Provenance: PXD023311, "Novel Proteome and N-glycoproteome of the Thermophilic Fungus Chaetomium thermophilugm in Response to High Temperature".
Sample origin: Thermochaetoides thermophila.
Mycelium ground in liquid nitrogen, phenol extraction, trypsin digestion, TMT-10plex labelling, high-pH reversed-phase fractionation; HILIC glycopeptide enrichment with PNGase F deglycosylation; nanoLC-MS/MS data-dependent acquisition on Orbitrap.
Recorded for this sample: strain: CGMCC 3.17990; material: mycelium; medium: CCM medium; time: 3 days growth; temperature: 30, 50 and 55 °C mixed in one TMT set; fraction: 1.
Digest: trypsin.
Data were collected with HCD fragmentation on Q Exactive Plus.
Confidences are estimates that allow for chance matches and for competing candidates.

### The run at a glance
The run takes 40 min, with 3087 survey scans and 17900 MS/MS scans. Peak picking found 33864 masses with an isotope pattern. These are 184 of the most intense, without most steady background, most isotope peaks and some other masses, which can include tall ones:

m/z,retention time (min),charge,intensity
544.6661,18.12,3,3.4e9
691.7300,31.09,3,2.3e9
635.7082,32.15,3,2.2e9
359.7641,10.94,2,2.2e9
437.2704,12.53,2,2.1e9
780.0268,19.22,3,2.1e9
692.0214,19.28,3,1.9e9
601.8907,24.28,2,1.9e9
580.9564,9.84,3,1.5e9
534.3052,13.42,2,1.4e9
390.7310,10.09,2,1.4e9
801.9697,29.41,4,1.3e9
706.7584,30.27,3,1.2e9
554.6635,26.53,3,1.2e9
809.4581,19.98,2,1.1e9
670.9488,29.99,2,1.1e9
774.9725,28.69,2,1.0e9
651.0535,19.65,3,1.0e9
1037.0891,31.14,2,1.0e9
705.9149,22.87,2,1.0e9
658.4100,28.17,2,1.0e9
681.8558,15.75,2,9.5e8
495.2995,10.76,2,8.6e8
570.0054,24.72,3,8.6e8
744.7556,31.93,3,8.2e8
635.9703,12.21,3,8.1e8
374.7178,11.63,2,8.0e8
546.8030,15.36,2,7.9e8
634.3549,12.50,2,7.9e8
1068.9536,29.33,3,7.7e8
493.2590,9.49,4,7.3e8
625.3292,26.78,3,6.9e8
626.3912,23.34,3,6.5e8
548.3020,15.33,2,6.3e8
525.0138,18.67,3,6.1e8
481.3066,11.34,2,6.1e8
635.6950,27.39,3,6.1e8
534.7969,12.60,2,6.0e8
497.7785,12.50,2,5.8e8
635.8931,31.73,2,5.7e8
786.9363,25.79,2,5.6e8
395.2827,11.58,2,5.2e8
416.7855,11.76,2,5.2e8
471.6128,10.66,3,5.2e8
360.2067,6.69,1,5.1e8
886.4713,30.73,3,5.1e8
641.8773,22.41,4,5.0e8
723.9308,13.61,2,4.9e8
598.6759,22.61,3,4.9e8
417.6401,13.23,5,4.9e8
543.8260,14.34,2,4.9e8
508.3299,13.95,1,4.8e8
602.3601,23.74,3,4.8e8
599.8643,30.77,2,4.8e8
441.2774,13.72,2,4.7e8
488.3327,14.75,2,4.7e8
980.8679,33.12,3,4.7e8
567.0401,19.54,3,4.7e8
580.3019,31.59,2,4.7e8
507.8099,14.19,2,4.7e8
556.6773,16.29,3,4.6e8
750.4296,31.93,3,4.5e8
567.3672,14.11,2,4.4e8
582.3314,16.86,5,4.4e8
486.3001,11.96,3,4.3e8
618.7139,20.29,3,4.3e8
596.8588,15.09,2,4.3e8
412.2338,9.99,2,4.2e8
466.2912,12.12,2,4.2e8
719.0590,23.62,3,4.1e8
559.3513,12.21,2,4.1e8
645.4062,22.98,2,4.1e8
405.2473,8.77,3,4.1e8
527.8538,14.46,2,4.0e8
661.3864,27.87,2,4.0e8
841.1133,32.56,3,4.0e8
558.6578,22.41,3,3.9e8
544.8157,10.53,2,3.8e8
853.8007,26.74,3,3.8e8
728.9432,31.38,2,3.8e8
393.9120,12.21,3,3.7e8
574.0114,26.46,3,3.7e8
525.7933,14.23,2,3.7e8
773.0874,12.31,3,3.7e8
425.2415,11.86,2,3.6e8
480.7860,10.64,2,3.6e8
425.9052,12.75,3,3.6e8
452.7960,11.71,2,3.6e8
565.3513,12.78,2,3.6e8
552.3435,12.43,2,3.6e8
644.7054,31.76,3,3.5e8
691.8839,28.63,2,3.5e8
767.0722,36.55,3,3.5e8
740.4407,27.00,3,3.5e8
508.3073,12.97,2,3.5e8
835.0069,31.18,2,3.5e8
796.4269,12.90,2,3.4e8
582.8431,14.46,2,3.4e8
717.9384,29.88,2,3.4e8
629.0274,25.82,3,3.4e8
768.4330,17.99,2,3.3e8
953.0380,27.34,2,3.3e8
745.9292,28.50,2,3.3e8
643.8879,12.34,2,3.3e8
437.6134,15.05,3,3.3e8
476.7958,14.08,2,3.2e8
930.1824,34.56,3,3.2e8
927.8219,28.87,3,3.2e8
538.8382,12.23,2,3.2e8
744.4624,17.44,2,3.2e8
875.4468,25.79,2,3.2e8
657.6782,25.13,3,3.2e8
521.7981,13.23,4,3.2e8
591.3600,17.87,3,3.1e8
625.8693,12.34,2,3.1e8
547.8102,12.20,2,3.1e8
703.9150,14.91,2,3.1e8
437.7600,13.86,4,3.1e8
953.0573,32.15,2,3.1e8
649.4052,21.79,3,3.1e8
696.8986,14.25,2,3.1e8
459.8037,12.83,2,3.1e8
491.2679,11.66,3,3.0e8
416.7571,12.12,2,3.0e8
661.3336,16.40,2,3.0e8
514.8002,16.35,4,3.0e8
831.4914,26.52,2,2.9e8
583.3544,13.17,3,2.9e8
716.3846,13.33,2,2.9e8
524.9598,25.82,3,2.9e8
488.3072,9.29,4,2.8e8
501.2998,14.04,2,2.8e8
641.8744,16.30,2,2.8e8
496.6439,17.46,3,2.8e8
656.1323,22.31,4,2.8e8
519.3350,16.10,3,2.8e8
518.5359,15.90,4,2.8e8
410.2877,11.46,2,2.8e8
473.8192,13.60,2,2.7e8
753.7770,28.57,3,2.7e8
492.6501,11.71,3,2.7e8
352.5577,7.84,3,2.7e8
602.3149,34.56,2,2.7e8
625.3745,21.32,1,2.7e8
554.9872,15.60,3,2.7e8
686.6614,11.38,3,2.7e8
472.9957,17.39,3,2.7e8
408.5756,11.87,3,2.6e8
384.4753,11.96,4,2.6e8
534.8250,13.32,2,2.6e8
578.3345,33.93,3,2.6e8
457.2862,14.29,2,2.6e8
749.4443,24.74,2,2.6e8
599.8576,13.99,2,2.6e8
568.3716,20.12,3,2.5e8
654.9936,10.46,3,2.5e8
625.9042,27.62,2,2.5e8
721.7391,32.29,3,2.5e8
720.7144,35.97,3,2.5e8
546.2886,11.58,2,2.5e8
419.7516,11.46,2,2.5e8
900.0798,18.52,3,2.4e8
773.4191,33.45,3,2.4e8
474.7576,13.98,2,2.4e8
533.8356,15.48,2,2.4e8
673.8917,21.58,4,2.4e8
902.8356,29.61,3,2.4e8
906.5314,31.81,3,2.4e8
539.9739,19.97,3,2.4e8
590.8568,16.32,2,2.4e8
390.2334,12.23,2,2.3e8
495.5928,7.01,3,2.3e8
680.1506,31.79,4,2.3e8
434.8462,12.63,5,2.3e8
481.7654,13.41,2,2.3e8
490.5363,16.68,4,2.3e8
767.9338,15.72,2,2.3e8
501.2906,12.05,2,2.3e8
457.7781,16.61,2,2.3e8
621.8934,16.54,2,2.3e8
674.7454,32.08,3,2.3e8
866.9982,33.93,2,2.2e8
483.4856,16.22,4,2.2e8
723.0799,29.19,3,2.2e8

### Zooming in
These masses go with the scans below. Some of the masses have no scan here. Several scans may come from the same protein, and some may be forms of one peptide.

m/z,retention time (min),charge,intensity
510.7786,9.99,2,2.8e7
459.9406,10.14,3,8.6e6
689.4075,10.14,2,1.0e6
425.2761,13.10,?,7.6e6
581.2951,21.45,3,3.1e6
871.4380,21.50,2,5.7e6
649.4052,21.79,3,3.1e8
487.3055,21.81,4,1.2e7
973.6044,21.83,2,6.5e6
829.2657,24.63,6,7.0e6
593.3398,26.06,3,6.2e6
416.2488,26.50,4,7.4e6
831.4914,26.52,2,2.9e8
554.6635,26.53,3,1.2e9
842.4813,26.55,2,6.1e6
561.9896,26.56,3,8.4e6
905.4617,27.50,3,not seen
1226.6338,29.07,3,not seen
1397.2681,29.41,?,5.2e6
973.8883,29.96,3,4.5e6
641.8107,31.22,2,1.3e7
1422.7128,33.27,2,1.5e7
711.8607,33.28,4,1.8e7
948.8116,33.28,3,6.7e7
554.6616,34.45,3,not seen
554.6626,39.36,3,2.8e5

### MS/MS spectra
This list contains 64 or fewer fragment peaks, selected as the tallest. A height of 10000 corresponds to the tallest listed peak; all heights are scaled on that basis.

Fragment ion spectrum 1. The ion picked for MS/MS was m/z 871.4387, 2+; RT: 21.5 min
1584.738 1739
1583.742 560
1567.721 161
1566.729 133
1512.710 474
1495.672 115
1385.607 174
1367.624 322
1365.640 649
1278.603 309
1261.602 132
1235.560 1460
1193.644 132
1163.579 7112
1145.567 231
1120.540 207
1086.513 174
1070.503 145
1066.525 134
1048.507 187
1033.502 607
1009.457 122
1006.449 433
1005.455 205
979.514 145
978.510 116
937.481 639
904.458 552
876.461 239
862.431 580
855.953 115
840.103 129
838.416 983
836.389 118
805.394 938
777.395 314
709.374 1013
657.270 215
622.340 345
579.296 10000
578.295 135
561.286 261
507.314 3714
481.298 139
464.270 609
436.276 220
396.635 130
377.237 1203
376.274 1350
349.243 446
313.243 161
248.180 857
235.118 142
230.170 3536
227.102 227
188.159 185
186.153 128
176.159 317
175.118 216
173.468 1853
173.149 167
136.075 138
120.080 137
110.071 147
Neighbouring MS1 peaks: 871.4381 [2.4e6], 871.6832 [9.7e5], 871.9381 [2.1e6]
Best match: (tmt)-FSDPEVQ(deam)SDMK(tmt) - firm
Marked peaks: 376.27 y1+; 507.31 y2+; 622.34 y3+; 709.37 y4+; 838.42 y5+; 937.48 y6+; 1066.53 y7+; 1163.58 y8+; 1278.60 y9+; 1365.64 y10+; 377.24 b1+; 464.27 b2+; 579.30 b3+; 805.39 b5+; 904.46 b6+; 1033.50 b7+; 1120.54 b8+; 1235.56 b9+; 1048.51 y7-H2O+; 1145.57 y8-H2O+; 561.29 b3-H2O+; 349.24 a1+; 436.28 a2+; 777.40 a5+; 876.46 a6+; 862.43 precursor-H2O++; 227.10 internal-PE; 657.27 internal-PEVQ(deam)SD; 120.08 Imm-F; 230.17 cleaved tag

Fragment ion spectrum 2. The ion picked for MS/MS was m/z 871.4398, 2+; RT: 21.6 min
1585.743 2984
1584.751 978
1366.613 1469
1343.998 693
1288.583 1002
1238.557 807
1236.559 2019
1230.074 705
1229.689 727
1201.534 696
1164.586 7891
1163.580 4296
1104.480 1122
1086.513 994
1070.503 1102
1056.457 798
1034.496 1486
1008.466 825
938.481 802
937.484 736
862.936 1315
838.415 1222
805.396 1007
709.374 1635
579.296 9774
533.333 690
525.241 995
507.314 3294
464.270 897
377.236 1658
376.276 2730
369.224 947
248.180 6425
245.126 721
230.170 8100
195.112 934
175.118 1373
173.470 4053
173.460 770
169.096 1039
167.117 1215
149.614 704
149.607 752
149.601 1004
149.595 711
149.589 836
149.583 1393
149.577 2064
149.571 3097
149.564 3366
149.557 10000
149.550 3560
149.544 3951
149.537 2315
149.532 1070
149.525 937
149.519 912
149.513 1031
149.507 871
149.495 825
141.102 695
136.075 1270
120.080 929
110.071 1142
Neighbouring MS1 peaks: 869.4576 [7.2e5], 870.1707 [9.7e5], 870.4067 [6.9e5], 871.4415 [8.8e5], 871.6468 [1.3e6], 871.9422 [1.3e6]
The same precursor as scan 1 and at about the same time. The peaks in common include scan 1's b3+, b5+, y1+, y2+, y4+, y5+, y6+ and y8+.
Best match: (tmt)-FSDPEVQ(deam)SDMK(tmt) - firm
Marked peaks: 376.28 y1+; 507.31 y2+; 709.37 y4+; 838.42 y5+; 937.48 y6+; 1163.58 y8+; 377.24 b1+; 464.27 b2+; 579.30 b3+; 805.40 b5+; 1366.61 b10+; 120.08 Imm-F; 230.17 cleaved tag; 938.48 y6+ isotope

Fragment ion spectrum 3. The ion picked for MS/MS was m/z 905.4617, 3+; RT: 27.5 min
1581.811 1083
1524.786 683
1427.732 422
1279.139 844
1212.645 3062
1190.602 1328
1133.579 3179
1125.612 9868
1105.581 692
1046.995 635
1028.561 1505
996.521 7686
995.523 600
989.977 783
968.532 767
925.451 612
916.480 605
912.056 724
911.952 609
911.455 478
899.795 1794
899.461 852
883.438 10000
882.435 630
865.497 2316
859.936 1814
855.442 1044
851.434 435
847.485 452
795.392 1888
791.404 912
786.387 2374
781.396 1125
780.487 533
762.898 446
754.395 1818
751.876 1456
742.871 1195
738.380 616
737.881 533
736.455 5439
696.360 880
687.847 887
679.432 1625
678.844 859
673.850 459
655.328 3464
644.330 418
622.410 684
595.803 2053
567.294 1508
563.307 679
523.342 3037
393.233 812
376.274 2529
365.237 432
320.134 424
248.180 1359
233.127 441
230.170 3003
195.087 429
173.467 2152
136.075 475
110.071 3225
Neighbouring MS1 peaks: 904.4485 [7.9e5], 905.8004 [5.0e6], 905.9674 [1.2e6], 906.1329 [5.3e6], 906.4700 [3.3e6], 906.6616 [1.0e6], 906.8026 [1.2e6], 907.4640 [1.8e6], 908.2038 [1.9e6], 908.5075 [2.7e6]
Best match: (tmt)-YFDVEIHGPSQSPYEGGVFK(tmt) - firm
Marked peaks: 376.27 y1+; 523.34 y2+; 622.41 y3+; 679.43 y4+; 736.46 y5+; 865.50 y6+; 1028.56 y7+; 1125.61 y8+; 563.31 y8++; 1212.65 y9+; 1427.73 y11+; 1524.79 y12+; 762.90 y12++; 1581.81 y13+; 791.40 y13++; 859.94 y14++; 916.48 y15++; 393.23 b1+; 655.33 b3+; 754.40 b4+; 883.44 b5+; 996.52 b6+; 1133.58 b7+; 567.29 b7++; 1190.60 b8+; 595.80 b8++; 644.33 b9++; 687.85 b10++; 751.88 b11++; 795.39 b12++; 925.45 b14++; 989.98 b15++; 1047.00 b17++; 847.49 y6-H2O+; 678.84 b10-H2O++; 742.87 b11-H2O++; 786.39 b12-H2O++; 365.24 a1+; 855.44 a5+; 968.53 a6+; 1105.58 a7+; 899.46 precursor-H2O+++; 899.80 precursor-NH3+++; 195.09 internal-HG; 110.07 Imm-H; 136.08 Imm-Y; 230.17 cleaved tag

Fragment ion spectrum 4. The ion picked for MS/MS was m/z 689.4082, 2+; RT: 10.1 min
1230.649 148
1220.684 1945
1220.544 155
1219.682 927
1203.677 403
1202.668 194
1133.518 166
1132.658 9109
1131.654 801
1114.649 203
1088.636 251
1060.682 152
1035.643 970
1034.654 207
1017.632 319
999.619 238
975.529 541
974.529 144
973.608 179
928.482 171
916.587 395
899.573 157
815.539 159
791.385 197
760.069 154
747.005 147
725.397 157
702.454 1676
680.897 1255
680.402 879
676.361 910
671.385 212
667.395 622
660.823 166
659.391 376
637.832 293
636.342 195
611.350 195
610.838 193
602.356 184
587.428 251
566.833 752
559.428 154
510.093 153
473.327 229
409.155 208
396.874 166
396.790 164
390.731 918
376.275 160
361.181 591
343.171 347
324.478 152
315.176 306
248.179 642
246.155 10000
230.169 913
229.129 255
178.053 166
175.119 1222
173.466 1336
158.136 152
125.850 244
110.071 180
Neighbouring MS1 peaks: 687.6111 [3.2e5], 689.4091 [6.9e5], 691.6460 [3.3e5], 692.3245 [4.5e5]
Best match: (tmt)-K(tmt)DLTTN(deam)AR - firm
Marked peaks: 175.12 y1+; 246.16 y2+; 361.18 y3+; 676.36 y6+; 791.39 y7+; 587.43 b1+; 702.45 b2+; 815.54 b3+; 916.59 b4+; 1017.63 b5+; 1132.66 b6+; 566.83 b6++; 602.36 b7++; 229.13 y2-NH3+; 343.17 y3-H2O+; 999.62 b5-H2O+; 1114.65 b6-H2O+; 559.43 a1+; 680.40 precursor-H2O++; 680.90 precursor-NH3++; 230.17 cleaved tag

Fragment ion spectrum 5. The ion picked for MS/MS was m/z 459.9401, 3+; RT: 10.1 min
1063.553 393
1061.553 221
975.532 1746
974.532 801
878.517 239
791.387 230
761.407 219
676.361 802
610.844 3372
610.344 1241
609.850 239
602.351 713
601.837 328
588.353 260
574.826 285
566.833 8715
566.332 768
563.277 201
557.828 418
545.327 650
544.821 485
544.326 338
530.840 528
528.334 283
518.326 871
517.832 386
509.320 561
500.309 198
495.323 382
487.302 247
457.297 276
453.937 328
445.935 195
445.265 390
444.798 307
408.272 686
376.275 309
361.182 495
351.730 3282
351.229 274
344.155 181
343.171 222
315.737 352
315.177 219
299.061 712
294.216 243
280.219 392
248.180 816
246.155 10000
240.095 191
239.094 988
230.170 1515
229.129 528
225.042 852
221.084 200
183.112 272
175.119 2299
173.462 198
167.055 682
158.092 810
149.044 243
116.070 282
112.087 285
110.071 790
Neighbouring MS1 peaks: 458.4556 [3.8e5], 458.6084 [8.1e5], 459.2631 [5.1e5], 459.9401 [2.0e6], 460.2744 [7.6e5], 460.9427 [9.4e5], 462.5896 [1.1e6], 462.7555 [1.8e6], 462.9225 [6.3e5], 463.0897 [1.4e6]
The same neutral mass as scan 4, in a different charge state and at about the same time. Shared peaks include scan 4's b6++, b7++, y1+, y2+, y3+, y6+ and y7+.
Best match: (tmt)-K(tmt)DLTTN(deam)AR - firm
Marked peaks: 175.12 y1+; 246.16 y2+; 361.18 y3+; 563.28 y5+; 676.36 y6+; 791.39 y7+; 294.22 b1++; 351.73 b2++; 408.27 b3++; 509.32 b5++; 566.83 b6++; 602.35 b7++; 158.09 y1-NH3+; 229.13 y2-NH3+; 343.17 y3-H2O+; 344.16 y3-NH3+; 500.31 b5-H2O++; 557.83 b6-H2O++; 453.94 precursor-H2O+++; 112.09 Imm-R-NH3; 230.17 cleaved tag

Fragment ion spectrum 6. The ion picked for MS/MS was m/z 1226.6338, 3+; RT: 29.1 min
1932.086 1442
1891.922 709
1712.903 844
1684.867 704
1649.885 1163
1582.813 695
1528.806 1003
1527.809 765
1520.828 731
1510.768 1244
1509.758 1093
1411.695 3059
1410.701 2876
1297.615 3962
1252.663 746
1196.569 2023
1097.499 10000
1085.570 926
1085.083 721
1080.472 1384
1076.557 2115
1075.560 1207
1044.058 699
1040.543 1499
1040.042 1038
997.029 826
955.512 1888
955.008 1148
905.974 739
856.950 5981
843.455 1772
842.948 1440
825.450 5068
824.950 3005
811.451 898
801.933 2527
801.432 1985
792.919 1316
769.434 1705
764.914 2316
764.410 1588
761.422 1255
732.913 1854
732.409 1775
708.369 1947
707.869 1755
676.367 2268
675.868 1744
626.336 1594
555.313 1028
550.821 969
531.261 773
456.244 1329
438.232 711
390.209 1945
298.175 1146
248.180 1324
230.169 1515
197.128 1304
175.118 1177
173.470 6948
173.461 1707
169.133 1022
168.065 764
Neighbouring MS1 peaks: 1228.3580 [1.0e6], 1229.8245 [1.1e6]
Best match: (tmt)-M(ox)K(tmt)ETAESYLGQPVTSAVITVPAYFNDSQR at M+1 - good
Marked peaks: 175.12 y1+; 390.21 y3+; 1097.50 y9+; 1196.57 y10+; 1297.62 y11+; 1410.70 y12+; 1509.76 y13+; 626.34 b7++; 707.87 b8++; 1527.81 b9+; 764.41 b9++; 792.92 b10++; 1712.90 b11+; 856.95 b11++; 955.01 b13++; 1080.47 y9-NH3+; 1520.83 b10-CH4SO+; 997.03 b14-NH3++; 1040.04 b15-H2O++; 1040.54 b15-NH3++; 169.13 internal-PV-CO; 197.13 internal-PV; 298.18 internal-PVT; 456.24 internal-PVTSA; 555.31 internal-PVTSAV; 230.17 cleaved tag; 708.37 b8++ isotope; 764.91 b9++ isotope; 955.51 b13++ isotope; 1411.70 y12+ isotope; 1510.77 y13+ isotope; 1528.81 b9+ isotope

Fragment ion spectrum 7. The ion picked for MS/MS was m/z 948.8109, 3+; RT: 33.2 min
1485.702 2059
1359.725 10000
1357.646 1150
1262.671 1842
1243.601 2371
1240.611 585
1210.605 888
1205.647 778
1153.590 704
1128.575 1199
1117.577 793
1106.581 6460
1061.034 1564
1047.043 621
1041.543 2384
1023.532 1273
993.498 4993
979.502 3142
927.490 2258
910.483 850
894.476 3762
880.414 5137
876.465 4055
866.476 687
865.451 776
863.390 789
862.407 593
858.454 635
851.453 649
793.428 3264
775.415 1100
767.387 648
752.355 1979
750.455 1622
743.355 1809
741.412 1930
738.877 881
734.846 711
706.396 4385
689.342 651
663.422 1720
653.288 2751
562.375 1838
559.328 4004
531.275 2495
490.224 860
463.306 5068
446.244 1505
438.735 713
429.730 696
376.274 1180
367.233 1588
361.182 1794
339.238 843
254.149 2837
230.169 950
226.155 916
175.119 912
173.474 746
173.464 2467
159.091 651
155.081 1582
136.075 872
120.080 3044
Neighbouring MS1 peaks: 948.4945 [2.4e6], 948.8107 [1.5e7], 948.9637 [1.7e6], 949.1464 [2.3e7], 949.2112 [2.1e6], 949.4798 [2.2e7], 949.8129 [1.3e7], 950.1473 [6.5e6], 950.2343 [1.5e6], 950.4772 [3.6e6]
Best match: (tmt)-SEIFSTFSDNQPGVLIQVYEGER - firm
Marked peaks: 175.12 y1+; 361.18 y3+; 490.22 y4+; 653.29 y5+; 752.36 y6+; 880.41 y7+; 993.50 y8+; 1106.58 y9+; 1205.65 y10+; 1262.67 y11+; 1359.73 y12+; 446.24 b2+; 559.33 b3+; 706.40 b4+; 793.43 b5+; 894.48 b6+; 1041.54 b7+; 1128.58 b8+; 1243.60 b9+; 1357.65 b10+; 1485.70 b11+; 862.41 y7-H2O+; 863.39 y7-NH3+; 775.42 b5-H2O+; 876.47 b6-H2O+; 1023.53 b7-H2O+; 866.48 a6+; 155.08 internal-PG; 254.15 internal-PGV; 367.23 internal-PGVL; 120.08 Imm-F; 136.08 Imm-Y; 230.17 cleaved tag

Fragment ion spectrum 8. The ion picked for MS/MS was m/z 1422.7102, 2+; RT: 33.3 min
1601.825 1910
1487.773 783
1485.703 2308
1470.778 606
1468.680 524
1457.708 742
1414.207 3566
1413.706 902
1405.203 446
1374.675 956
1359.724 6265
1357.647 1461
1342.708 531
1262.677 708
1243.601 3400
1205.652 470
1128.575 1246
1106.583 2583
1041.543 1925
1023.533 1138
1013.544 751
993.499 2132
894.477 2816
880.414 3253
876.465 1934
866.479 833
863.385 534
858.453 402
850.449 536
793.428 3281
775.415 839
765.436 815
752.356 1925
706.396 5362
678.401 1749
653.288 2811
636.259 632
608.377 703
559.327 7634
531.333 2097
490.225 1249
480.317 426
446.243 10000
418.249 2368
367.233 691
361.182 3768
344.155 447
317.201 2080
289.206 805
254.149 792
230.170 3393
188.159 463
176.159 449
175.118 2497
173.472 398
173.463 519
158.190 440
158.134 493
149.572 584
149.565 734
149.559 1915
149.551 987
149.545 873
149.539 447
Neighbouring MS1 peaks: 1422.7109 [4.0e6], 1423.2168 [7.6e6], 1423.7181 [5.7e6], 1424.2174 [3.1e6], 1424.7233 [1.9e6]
The same neutral mass as scan 7, at another charge and at about the same time. The peaks in common include scan 7's y5+, y6+, y7+, y8+, y9+, y10+, y11+ and y12+.
Best match: (tmt)-SEIFSTFSDNQPGVLIQVYEGER - firm
Marked peaks: 175.12 y1+; 361.18 y3+; 490.23 y4+; 653.29 y5+; 752.36 y6+; 880.41 y7+; 993.50 y8+; 1106.58 y9+; 1205.65 y10+; 1262.68 y11+; 1359.72 y12+; 1487.77 y13+; 1601.83 y14+; 317.20 b1+; 446.24 b2+; 559.33 b3+; 706.40 b4+; 793.43 b5+; 894.48 b6+; 1041.54 b7+; 1128.58 b8+; 1243.60 b9+; 1357.65 b10+; 1485.70 b11+; 344.16 y3-NH3+; 636.26 y5-NH3+; 863.39 y7-NH3+; 1342.71 y12-NH3+; 775.42 b5-H2O+; 876.47 b6-H2O+; 1023.53 b7-H2O+; 1468.68 b11-NH3+; 289.21 a1+; 418.25 a2+; 531.33 a3+; 678.40 a4+; 765.44 a5+; 866.48 a6+; 1013.54 a7+; 1457.71 a11+; 1413.71 precursor-H2O++; 1414.21 precursor-NH3++; 254.15 internal-PGV; 367.23 internal-PGVL; 480.32 internal-PGVLI; 608.38 internal-PGVLIQ; 230.17 cleaved tag

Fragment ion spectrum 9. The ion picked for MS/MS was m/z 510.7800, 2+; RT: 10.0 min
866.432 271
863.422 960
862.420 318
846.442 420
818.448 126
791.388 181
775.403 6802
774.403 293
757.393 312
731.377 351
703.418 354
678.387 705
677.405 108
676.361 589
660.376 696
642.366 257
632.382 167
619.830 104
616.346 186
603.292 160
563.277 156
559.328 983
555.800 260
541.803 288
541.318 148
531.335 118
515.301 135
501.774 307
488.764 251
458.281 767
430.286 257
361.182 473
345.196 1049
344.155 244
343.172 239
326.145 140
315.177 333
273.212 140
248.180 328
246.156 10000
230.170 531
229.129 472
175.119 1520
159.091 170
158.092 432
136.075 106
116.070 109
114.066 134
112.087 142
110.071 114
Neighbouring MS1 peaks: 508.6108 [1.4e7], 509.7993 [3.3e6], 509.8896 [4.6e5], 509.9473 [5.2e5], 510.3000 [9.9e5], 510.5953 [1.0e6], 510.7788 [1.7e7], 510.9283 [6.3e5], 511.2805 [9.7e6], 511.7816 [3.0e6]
Against scan 5, the neutral mass is about 357.25 Da lighter. The peaks in common include scan 5's y1+, y2+, y3+, y5+ and y6+.
Best match: (tmt)-DLTTN(deam)AR - firm
Marked peaks: 175.12 y1+; 246.16 y2+; 361.18 y3+; 563.28 y5+; 676.36 y6+; 345.20 b1+; 458.28 b2+; 559.33 b3+; 660.38 b4+; 775.40 b5+; 846.44 b6+; 158.09 y1-NH3+; 229.13 y2-NH3+; 343.17 y3-H2O+; 344.16 y3-NH3+; 541.32 b3-H2O+; 642.37 b4-H2O+; 757.39 b5-H2O+; 430.29 a2+; 531.34 a3+; 632.38 a4+; 818.45 a6+; 501.77 precursor-H2O++; 112.09 Imm-R-NH3; 230.17 cleaved tag

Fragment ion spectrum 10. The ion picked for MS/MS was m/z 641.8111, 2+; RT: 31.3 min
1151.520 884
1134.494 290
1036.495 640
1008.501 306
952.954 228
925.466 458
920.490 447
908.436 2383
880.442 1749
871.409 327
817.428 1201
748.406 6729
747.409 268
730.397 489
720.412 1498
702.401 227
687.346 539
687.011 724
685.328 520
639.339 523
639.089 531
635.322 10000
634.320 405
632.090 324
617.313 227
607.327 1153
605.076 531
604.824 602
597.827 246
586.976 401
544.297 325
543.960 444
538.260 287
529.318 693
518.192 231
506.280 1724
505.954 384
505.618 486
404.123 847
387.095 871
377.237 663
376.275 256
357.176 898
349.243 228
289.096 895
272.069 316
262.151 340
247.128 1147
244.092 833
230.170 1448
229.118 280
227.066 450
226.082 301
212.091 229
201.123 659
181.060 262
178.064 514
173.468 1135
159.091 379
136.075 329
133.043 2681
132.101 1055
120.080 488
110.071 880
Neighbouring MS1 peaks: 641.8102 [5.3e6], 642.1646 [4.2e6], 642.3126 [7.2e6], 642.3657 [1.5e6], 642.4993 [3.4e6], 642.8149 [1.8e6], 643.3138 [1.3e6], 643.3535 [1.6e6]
Best match: (tmt)-FEELC(cam)QDL - firm
Marked peaks: 132.10 y1+; 247.13 y2+; 377.24 b1+; 506.28 b2+; 635.32 b3+; 748.41 b4+; 908.44 b5+; 1036.50 b6+; 1151.52 b7+; 229.12 y2-H2O+; 357.18 y3-H2O+; 518.19 y4-NH3+; 617.31 b3-H2O+; 730.40 b4-H2O+; 1134.49 b7-NH3+; 349.24 a1+; 607.33 a3+; 720.41 a4+; 880.44 a5+; 1008.50 a6+; 244.09 internal-QD; 289.10 internal-C(cam)Q; 404.12 internal-C(cam)QD; 120.08 Imm-F; 133.04 Imm-C(cam); 230.17 cleaved tag

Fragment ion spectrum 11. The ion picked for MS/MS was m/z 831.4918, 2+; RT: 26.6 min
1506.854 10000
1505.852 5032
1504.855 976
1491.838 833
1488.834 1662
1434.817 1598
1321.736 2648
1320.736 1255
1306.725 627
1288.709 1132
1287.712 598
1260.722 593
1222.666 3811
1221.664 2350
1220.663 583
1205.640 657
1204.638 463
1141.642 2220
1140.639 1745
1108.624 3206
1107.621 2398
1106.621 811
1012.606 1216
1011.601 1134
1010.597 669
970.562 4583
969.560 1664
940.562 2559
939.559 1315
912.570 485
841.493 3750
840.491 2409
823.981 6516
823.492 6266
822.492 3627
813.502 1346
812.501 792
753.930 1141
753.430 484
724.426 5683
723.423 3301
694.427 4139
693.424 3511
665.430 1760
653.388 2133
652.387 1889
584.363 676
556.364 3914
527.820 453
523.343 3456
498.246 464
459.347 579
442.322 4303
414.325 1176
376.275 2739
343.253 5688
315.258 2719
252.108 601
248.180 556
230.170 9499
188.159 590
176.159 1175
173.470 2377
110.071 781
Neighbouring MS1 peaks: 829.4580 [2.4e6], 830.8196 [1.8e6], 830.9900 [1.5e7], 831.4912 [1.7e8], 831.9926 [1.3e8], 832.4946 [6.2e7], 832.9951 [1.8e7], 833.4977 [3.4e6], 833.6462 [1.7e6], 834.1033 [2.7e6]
Best match: (tmt)-LVNHFVAEFK(tmt) - firm
Marked peaks: 376.28 y1+; 523.34 y2+; 652.39 y3+; 723.42 y4+; 822.49 y5+; 969.56 y6+; 1106.62 y7+; 1220.66 y8+; 343.25 b1+; 442.32 b2+; 556.36 b3+; 693.42 b4+; 840.49 b5+; 939.56 b6+; 1010.60 b7+; 315.26 a1+; 414.33 a2+; 665.43 a4+; 812.50 a5+; 498.25 internal-VNHF; 110.07 Imm-H; 230.17 cleaved tag

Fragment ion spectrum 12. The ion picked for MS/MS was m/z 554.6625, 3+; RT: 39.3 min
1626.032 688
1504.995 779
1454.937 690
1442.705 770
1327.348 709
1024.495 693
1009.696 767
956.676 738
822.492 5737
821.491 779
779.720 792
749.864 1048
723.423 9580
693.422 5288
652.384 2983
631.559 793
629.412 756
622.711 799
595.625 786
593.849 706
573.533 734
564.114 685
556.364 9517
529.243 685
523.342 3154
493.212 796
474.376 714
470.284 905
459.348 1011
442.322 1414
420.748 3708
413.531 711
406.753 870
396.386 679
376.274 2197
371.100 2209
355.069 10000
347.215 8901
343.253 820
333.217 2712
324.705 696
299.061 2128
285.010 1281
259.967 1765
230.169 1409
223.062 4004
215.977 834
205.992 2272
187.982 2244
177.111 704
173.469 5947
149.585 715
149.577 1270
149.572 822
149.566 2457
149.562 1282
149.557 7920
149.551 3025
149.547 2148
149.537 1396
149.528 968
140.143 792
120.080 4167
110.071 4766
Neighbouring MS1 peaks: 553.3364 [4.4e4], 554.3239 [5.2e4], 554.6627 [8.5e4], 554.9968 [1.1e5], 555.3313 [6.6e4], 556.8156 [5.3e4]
The same neutral mass as scan 11, at another charge, but 13 min later. Shared peaks include scan 11's b2+, b3+, b4+, y1+, y2+, y3+, y4+ and y5+.
Best match: (tmt)-LVNHFVAEFK(tmt) - firm
Marked peaks: 376.27 y1+; 523.34 y2+; 652.38 y3+; 723.42 y4+; 822.49 y5+; 343.25 b1+; 442.32 b2+; 556.36 b3+; 693.42 b4+; 347.22 b4++; 420.75 b5++; 470.28 b6++; 110.07 Imm-H; 120.08 Imm-F; 230.17 cleaved tag

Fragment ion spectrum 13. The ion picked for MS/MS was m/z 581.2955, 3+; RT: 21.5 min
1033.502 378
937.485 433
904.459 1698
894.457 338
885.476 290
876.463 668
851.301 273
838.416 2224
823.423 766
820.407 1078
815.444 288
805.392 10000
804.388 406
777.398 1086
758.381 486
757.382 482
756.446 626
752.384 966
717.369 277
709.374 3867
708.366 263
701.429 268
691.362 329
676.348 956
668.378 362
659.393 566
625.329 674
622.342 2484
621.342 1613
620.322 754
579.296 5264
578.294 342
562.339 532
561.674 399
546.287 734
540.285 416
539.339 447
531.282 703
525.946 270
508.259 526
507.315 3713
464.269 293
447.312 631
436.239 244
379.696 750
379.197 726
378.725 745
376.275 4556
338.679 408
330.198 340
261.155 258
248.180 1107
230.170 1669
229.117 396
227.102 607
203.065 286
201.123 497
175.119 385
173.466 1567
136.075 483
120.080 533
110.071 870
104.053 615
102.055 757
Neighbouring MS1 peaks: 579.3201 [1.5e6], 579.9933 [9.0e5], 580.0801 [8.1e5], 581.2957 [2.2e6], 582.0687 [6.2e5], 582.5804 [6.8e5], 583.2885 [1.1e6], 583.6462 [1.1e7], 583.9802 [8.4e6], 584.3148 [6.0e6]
Same neutral mass as scan 2, in a different charge state and at about the same time. Recurring here: that scan's b2+, b3+, b5+, y1+, y2+, y4+, y5+ and y6+.
Best match: (tmt)-FSDPEVQ(deam)SDMK(tmt) - firm
Marked peaks: 376.28 y1+; 507.32 y2+; 622.34 y3+; 709.37 y4+; 838.42 y5+; 937.49 y6+; 464.27 b2+; 579.30 b3+; 676.35 b4+; 805.39 b5+; 904.46 b6+; 1033.50 b7+; 691.36 y4-H2O+; 820.41 y5-H2O+; 777.40 a5+; 876.46 a6+; 201.12 internal-EV-CO; 203.07 internal-SD; 227.10 internal-PE; 229.12 internal-EV; 102.06 Imm-E; 104.05 Imm-M; 120.08 Imm-F; 230.17 cleaved tag

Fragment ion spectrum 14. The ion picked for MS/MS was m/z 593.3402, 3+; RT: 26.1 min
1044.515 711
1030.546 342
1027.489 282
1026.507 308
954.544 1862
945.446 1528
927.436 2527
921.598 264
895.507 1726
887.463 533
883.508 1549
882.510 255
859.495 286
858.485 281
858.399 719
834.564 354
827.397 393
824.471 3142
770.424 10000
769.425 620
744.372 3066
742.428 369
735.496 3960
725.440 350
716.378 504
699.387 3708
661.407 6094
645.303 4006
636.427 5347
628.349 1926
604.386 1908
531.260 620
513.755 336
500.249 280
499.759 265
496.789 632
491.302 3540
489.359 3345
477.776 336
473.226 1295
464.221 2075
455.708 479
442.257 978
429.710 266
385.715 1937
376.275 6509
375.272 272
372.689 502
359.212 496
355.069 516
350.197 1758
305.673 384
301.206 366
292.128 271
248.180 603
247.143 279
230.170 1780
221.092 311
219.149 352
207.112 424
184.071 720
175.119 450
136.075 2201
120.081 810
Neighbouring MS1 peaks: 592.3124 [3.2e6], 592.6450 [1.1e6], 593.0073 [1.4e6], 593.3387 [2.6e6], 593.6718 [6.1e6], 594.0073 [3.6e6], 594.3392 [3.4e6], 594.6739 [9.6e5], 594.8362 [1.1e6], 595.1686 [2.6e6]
Best match: (tmt)-EPTAAAIAYGLDK(tmt) - firm
Marked peaks: 376.28 y1+; 491.30 y2+; 604.39 y3+; 661.41 y4+; 824.47 y5+; 895.51 y6+; 359.21 b1+; 628.35 b4+; 699.39 b5+; 770.42 b6+; 883.51 b7+; 954.54 b8+; 742.43 a6+; 221.09 internal-YG; 292.13 internal-AYG; 136.08 Imm-Y; 230.17 cleaved tag

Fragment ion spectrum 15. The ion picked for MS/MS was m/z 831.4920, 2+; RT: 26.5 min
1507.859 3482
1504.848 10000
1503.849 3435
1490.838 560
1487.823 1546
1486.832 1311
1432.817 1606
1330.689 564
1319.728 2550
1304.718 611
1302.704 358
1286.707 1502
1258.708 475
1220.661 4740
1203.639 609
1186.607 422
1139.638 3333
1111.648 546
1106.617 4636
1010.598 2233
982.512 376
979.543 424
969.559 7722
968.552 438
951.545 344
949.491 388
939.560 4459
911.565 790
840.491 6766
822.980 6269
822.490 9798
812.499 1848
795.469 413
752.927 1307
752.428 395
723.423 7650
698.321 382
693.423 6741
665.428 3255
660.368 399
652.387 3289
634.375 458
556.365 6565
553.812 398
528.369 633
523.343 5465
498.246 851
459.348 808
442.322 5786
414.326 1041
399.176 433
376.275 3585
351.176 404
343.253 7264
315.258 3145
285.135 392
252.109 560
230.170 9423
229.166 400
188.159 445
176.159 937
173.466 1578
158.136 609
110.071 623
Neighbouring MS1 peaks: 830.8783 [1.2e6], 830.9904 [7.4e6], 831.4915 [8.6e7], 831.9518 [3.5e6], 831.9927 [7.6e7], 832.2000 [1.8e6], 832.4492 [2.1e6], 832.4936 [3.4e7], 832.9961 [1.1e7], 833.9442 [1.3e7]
Same precursor as scan 11 and at about the same time. The peaks in common include that scan's y1+, y2+, y3+, y4+, y5+, y6+, y7+ and y8+.
Best match: (tmt)-LVNHFVAEFK(tmt) - firm
Marked peaks: 376.28 y1+; 523.34 y2+; 652.39 y3+; 723.42 y4+; 822.49 y5+; 969.56 y6+; 1106.62 y7+; 553.81 y7++; 1220.66 y8+; 1319.73 y9+; 660.37 y9++; 343.25 b1+; 442.32 b2+; 556.37 b3+; 693.42 b4+; 840.49 b5+; 939.56 b6+; 1010.60 b7+; 1139.64 b8+; 1286.71 b9+; 634.38 y3-H2O+; 951.55 y6-H2O+; 1203.64 y8-NH3+; 1302.70 y9-NH3+; 315.26 a1+; 414.33 a2+; 528.37 a3+; 665.43 a4+; 812.50 a5+; 911.57 a6+; 1111.65 a8+; 1258.71 a9+; 822.98 precursor-NH3++; 252.11 internal-NH; 285.14 internal-HF; 351.18 internal-VNH; 399.18 internal-NHF; 498.25 internal-VNHF; 110.07 Imm-H; 230.17 cleaved tag

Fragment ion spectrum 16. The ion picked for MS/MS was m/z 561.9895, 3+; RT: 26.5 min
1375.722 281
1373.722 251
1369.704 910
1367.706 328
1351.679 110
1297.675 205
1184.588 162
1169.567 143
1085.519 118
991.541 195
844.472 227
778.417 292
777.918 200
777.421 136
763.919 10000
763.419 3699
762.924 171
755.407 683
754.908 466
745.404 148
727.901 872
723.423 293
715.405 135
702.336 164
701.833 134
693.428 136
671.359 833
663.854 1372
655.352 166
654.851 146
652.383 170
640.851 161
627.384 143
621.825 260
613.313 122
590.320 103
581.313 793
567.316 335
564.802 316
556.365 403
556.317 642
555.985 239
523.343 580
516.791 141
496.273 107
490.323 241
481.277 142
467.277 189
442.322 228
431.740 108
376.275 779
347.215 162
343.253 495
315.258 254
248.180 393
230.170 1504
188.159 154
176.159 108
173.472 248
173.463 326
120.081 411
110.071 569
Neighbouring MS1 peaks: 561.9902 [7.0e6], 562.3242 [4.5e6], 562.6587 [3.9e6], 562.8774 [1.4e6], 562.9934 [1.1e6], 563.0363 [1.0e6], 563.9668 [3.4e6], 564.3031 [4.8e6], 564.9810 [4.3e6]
Best match: unidentified

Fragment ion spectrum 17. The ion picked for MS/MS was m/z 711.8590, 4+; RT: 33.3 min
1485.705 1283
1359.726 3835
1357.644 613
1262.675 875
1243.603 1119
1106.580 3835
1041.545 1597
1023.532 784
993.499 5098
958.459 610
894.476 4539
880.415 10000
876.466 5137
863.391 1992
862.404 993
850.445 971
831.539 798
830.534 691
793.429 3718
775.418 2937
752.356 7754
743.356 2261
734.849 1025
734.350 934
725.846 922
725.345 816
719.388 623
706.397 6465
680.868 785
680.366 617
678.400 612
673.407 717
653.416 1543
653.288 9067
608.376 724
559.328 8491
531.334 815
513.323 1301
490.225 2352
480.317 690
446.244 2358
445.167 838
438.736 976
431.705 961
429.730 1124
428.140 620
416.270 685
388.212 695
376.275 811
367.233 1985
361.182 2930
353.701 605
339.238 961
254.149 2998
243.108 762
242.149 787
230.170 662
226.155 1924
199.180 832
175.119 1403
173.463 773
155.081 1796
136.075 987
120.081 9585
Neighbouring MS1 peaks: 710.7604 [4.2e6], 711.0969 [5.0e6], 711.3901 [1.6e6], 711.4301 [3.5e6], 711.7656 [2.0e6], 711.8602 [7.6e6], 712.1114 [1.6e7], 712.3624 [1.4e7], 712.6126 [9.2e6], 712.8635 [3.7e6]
The same neutral mass as scan 8, in a different charge state and at about the same time. Recurring here: that scan's y4+, y5+, y6+, y7+, y8+, y9+, y11+ and y12+.
Best match: (tmt)-SEIFSTFSDNQPGVLIQVYEGER - firm
Marked peaks: 175.12 y1+; 361.18 y3+; 490.23 y4+; 653.29 y5+; 752.36 y6+; 880.42 y7+; 993.50 y8+; 1106.58 y9+; 1262.68 y11+; 1359.73 y12+; 680.37 y12++; 446.24 b2+; 559.33 b3+; 706.40 b4+; 793.43 b5+; 894.48 b6+; 1041.55 b7+; 1243.60 b9+; 1357.64 b10+; 1485.71 b11+; 734.35 y6-H2O+; 862.40 y7-H2O+; 863.39 y7-NH3+; 431.71 y7-H2O++; 775.42 b5-H2O+; 876.47 b6-H2O+; 1023.53 b7-H2O+; 531.33 a3+; 678.40 a4+; 155.08 internal-PG; 242.15 internal-IQ; 243.11 internal-NQ; 254.15 internal-PGV; 367.23 internal-PGVL; 445.17 internal-SDNQ; 480.32 internal-PGVLI; 608.38 internal-PGVLIQ; 120.08 Imm-F; 136.08 Imm-Y; 230.17 cleaved tag; 680.87 y12++ isotope

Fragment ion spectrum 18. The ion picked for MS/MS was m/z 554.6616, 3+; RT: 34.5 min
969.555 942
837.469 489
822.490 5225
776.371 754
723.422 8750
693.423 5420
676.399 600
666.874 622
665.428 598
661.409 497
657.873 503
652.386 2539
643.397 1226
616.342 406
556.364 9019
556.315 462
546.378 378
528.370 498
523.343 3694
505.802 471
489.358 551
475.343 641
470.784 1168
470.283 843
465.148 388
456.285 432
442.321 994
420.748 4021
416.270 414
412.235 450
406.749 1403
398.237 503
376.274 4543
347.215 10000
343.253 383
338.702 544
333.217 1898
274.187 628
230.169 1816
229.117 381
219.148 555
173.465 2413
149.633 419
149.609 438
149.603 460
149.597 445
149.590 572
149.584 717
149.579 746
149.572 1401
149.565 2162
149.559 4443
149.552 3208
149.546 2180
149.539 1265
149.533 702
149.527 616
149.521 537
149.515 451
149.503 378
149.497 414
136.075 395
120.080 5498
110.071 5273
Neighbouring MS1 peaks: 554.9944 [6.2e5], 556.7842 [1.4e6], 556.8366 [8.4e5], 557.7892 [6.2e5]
Same precursor as scan 12, but 5 min earlier. The peaks in common include scan 12's b4++, b5++, b6++, y1+, y2+, y3+, y4+ and y5+.
Best match: (tmt)-LVNHFVAEFK(tmt) - firm
Marked peaks: 376.27 y1+; 523.34 y2+; 652.39 y3+; 723.42 y4+; 822.49 y5+; 969.56 y6+; 343.25 b1+; 442.32 b2+; 556.36 b3+; 693.42 b4+; 347.22 b4++; 420.75 b5++; 470.28 b6++; 505.80 b7++; 676.40 b4-NH3+; 338.70 b4-NH3++; 412.24 b5-NH3++; 528.37 a3+; 665.43 a4+; 110.07 Imm-H; 120.08 Imm-F; 230.17 cleaved tag

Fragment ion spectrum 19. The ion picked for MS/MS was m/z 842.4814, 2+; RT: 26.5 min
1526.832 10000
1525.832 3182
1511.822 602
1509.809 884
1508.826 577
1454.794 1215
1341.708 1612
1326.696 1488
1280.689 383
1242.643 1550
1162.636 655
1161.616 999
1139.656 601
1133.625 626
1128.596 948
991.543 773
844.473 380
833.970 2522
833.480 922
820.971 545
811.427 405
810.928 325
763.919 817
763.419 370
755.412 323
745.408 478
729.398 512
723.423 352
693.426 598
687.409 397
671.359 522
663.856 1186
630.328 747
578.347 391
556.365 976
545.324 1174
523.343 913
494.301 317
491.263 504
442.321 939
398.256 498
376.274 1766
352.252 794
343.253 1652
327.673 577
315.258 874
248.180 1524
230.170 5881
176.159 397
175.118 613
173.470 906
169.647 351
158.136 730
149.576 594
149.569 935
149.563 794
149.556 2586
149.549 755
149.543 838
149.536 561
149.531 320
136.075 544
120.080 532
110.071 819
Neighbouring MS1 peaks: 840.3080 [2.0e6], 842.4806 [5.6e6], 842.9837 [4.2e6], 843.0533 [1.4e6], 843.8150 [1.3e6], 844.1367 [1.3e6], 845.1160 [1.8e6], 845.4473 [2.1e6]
Against scan 15, the neutral mass is about 21.98 Da heavier. Shared peaks include that scan's b1+, b2+, b3+, b4+, y1+ and y2+. Moved by the same mass: scan 15's b8+ to 1161.62, y4+ to 745.41, y5+ to 844.47, y6+ to 991.54, y7+ to 1128.60.
Best match: (tmt)-LVNHFVAEFK(tmt) + a sodium ion in place of a proton (+21.982 Da) (site open) - good
Marked peaks: 376.27 y1+; 523.34 y2+; 745.41 y4+; 844.47 y5+; 991.54 y6+; 1128.60 y7+; 1242.64 y8+; 1341.71 y9+; 671.36 y9++; 343.25 b1+; 442.32 b2+; 556.37 b3+; 693.43 b4+; 1161.62 b8+; 315.26 a1+; 1133.63 a8+; 833.48 precursor-H2O++; 833.97 precursor-NH3++; 110.07 Imm-H; 120.08 Imm-F; 230.17 cleaved tag

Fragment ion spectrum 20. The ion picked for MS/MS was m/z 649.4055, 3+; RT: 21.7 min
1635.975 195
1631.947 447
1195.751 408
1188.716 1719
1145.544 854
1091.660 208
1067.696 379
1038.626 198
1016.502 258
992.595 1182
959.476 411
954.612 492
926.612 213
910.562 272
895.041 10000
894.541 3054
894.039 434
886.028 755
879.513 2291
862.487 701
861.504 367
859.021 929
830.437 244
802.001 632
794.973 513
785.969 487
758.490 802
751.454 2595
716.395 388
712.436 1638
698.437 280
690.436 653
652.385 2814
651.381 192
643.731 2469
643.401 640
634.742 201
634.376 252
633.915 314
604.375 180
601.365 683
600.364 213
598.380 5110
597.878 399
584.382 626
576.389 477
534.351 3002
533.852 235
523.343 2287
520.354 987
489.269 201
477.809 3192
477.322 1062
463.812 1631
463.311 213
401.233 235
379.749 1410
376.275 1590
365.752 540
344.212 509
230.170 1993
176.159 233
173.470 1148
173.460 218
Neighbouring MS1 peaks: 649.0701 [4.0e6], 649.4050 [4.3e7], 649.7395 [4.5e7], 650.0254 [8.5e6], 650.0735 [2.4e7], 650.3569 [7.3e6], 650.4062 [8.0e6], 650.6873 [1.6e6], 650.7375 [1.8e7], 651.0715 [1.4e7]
Best match: (tmt)-NGK(tmt)PVIQVEFK(tmt) - firm
Marked peaks: 376.28 y1+; 523.34 y2+; 652.39 y3+; 751.45 y4+; 879.51 y5+; 992.60 y6+; 1091.66 y7+; 1188.72 y8+; 802.00 y10++; 344.21 b1+; 401.23 b2+; 758.49 b3+; 379.75 b3++; 954.61 b5+; 477.81 b5++; 1067.70 b6+; 534.35 b6++; 1195.75 b7+; 598.38 b7++; 712.44 b9++; 785.97 b10++; 634.38 y3-H2O+; 861.50 y5-H2O+; 862.49 y5-NH3+; 926.61 a5+; 643.40 precursor-H2O+++; 643.73 precursor-NH3+++; 230.17 cleaved tag

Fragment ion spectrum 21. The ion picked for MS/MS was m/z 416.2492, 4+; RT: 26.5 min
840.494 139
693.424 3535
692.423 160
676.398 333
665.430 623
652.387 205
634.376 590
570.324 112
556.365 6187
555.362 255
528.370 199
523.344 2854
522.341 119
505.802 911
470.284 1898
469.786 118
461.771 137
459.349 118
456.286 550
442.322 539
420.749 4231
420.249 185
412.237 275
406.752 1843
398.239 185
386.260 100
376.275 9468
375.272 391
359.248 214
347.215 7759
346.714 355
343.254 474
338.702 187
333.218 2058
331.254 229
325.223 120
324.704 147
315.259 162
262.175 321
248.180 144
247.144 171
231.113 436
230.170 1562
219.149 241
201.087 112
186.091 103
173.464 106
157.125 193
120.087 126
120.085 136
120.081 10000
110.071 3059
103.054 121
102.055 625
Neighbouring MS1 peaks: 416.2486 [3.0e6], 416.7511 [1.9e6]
The same neutral mass as scan 11, in a different charge state and at about the same time. Shared peaks include scan 11's b1+, b2+, b3+, b4+, b5+, y1+, y2+ and y3+.
Best match: (tmt)-LVNHFVAEFK(tmt) - firm
Marked peaks: 376.28 y1+; 523.34 y2+; 262.18 y2++; 652.39 y3+; 343.25 b1+; 442.32 b2+; 556.37 b3+; 693.42 b4+; 347.22 b4++; 840.49 b5+; 420.75 b5++; 470.28 b6++; 505.80 b7++; 570.32 b8++; 359.25 y1-NH3+; 634.38 y3-H2O+; 676.40 b4-NH3+; 338.70 b4-NH3++; 412.24 b5-NH3++; 461.77 b6-NH3++; 315.26 a1+; 528.37 a3+; 665.43 a4+; 201.09 internal-AE; 219.15 internal-FV-CO; 247.14 internal-FV; 102.06 Imm-E; 110.07 Imm-H; 120.08 Imm-F; 230.17 cleaved tag

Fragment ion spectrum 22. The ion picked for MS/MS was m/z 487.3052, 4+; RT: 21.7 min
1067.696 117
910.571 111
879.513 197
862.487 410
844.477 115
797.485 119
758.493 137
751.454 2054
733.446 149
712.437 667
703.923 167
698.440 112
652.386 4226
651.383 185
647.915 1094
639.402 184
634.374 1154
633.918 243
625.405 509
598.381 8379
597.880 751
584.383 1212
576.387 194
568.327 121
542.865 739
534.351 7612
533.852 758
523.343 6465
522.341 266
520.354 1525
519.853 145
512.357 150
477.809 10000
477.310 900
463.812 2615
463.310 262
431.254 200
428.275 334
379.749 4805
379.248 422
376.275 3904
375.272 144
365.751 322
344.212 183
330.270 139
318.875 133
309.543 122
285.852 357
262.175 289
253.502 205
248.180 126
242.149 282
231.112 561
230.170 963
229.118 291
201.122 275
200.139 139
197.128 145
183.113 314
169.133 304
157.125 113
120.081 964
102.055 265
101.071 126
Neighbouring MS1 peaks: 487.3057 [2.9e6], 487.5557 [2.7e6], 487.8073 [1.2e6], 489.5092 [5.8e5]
The same neutral mass as scan 20, in a different charge state and at about the same time. Recurring here: scan 20's b6++, b7++, b9++, y1+, y2+, y3+, y4+ and y5+.
Best match: (tmt)-NGK(tmt)PVIQVEFK(tmt) - firm
Marked peaks: 376.28 y1+; 523.34 y2+; 262.18 y2++; 652.39 y3+; 751.45 y4+; 879.51 y5+; 344.21 b1+; 758.49 b3+; 379.75 b3++; 428.28 b4++; 477.81 b5++; 1067.70 b6+; 534.35 b6++; 598.38 b7++; 647.92 b8++; 712.44 b9++; 634.37 y3-H2O+; 733.45 y4-H2O+; 862.49 y5-NH3+; 431.25 y5-H2O++; 639.40 b8-NH3++; 703.92 b9-NH3++; 169.13 internal-PV-CO; 197.13 internal-PV; 201.12 internal-VE-CO; 229.12 internal-VE; 242.15 internal-IQ; 101.07 Imm-Q; 102.06 Imm-E; 120.08 Imm-F; 230.17 cleaved tag

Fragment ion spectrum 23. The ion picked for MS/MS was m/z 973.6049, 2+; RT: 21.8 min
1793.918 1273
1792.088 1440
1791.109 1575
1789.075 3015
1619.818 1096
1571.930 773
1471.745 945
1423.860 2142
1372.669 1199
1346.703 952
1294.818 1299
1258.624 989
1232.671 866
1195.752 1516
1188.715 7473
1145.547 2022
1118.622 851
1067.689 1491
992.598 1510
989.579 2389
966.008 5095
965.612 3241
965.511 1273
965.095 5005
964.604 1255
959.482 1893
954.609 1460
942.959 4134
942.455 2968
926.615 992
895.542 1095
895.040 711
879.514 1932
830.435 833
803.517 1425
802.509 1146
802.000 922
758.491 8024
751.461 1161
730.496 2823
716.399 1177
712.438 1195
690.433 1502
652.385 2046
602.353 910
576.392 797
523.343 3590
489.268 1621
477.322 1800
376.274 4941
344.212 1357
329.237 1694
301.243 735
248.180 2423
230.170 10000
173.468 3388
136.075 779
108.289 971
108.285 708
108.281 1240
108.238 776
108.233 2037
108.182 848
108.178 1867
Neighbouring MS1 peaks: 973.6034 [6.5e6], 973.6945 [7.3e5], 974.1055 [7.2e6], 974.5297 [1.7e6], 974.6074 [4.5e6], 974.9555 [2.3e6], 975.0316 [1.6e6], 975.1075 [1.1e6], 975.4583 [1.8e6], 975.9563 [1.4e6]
The same neutral mass as scan 20, in a different charge state and at about the same time. Shared peaks include that scan's b9++, y1+, y2+, y3+, y5+, y6+, y8+ and y10++.
Best match: (tmt)-NGK(tmt)PVIQVEFK(tmt) - firm
Marked peaks: 376.27 y1+; 523.34 y2+; 652.39 y3+; 879.51 y5+; 992.60 y6+; 1188.72 y8+; 802.00 y10++; 344.21 b1+; 758.49 b3+; 954.61 b5+; 1067.69 b6+; 1195.75 b7+; 1294.82 b8+; 1423.86 b9+; 712.44 b9++; 730.50 a3+; 926.62 a5+; 964.60 precursor-H2O++; 965.10 precursor-NH3++; 230.17 cleaved tag; 802.51 y10++ isotope
Probably mixed in: (tmt)-VC(cam)LNNEGELNVTK(tmt), 2+, precursor 974.53. Ions: 477.32 y2+; 489.27 b2+; 576.39 y3+; 602.35 b3+; 690.43 y4+; 716.40 b4+; 803.52 y5+; 830.44 b5+; 959.48 b6+; 989.58 y7+; 1118.62 y8+; 1145.55 b8+; 1232.67 y9+; 1258.62 b9+; 1346.70 y10+; 1372.67 b10+; 1471.75 b11+; 1619.82 y12+

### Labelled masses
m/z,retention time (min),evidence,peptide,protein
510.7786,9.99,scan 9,(tmt)-DLTTN(deam)AR,Heat shock protein 70-like protein (G0RYP6)
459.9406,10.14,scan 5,(tmt)-K(tmt)DLTTN(deam)AR,Heat shock protein 70-like protein (G0RYP6)
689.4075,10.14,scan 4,(tmt)-K(tmt)DLTTN(deam)AR,Heat shock protein 70-like protein (G0RYP6)
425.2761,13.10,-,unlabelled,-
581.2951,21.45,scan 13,(tmt)-FSDPEVQ(deam)SDMK(tmt),Heat shock protein 70-like protein (G0RYP6)
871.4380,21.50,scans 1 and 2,(tmt)-FSDPEVQ(deam)SDMK(tmt),Heat shock protein 70-like protein (G0RYP6)
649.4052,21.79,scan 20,(tmt)-NGK(tmt)PVIQVEFK(tmt),Heat shock protein 70-like protein (G0RYP6)
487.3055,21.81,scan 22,(tmt)-NGK(tmt)PVIQVEFK(tmt),Heat shock protein 70-like protein (G0RYP6)
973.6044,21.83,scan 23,(tmt)-NGK(tmt)PVIQVEFK(tmt),Heat shock protein 70-like protein (G0RYP6)
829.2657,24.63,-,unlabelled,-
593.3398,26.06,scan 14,(tmt)-EPTAAAIAYGLDK(tmt),Heat shock protein 70-like protein (G0RYP6)
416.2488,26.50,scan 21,(tmt)-LVNHFVAEFK(tmt),Heat shock protein 70-like protein (G0RYP6)
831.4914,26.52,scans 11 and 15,(tmt)-LVNHFVAEFK(tmt),Heat shock protein 70-like protein (G0RYP6)
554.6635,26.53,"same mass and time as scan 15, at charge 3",(tmt)-LVNHFVAEFK(tmt),Heat shock protein 70-like protein (G0RYP6)
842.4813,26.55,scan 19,"(tmt)-LVNHFVAEFK(tmt), carrying a sodium ion in place of a proton (+21.982 Da) at an undetermined site",Heat shock protein 70-like protein (G0RYP6)
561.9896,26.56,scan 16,unlabelled,-
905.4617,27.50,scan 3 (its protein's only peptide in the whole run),(tmt)-YFDVEIHGPSQSPYEGGVFK(tmt),E2 ubiquitin-conjugating enzyme (G0S1E1) (rests on one peptide)
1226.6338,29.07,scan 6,(tmt)-M(ox)K(tmt)ETAESYLGQPVTSAVITVPAYFNDSQR at M+1,Heat shock protein 70-like protein (G0RYP6)
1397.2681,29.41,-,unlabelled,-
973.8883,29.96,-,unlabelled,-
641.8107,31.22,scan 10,(tmt)-FEELC(cam)QDL,Heat shock protein 70-like protein (G0RYP6)
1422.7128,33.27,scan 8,(tmt)-SEIFSTFSDNQPGVLIQVYEGER,Heat shock protein 70-like protein (G0RYP6)
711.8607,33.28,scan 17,(tmt)-SEIFSTFSDNQPGVLIQVYEGER,Heat shock protein 70-like protein (G0RYP6)
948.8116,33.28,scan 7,(tmt)-SEIFSTFSDNQPGVLIQVYEGER,Heat shock protein 70-like protein (G0RYP6)
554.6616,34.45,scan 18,(tmt)-LVNHFVAEFK(tmt),Heat shock protein 70-like protein (G0RYP6)
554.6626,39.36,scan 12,(tmt)-LVNHFVAEFK(tmt),Heat shock protein 70-like protein (G0RYP6)

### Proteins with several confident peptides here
- Scans 1, 2, 4, 5, 6, 7, 8, 9, 10, 11, 12, 13, 14, 15, 17, 18, 19, 20, 21, 22 and 23: 9 peptides of Heat shock protein 70-like protein (CTHT_0007430, G0RYP6, Chaetomium thermophilum). These scans cover residues 76-86, 96-106, 125-153, 173-185, 235-244, 249-256, 300-307 and 424-446 of its 649 residues.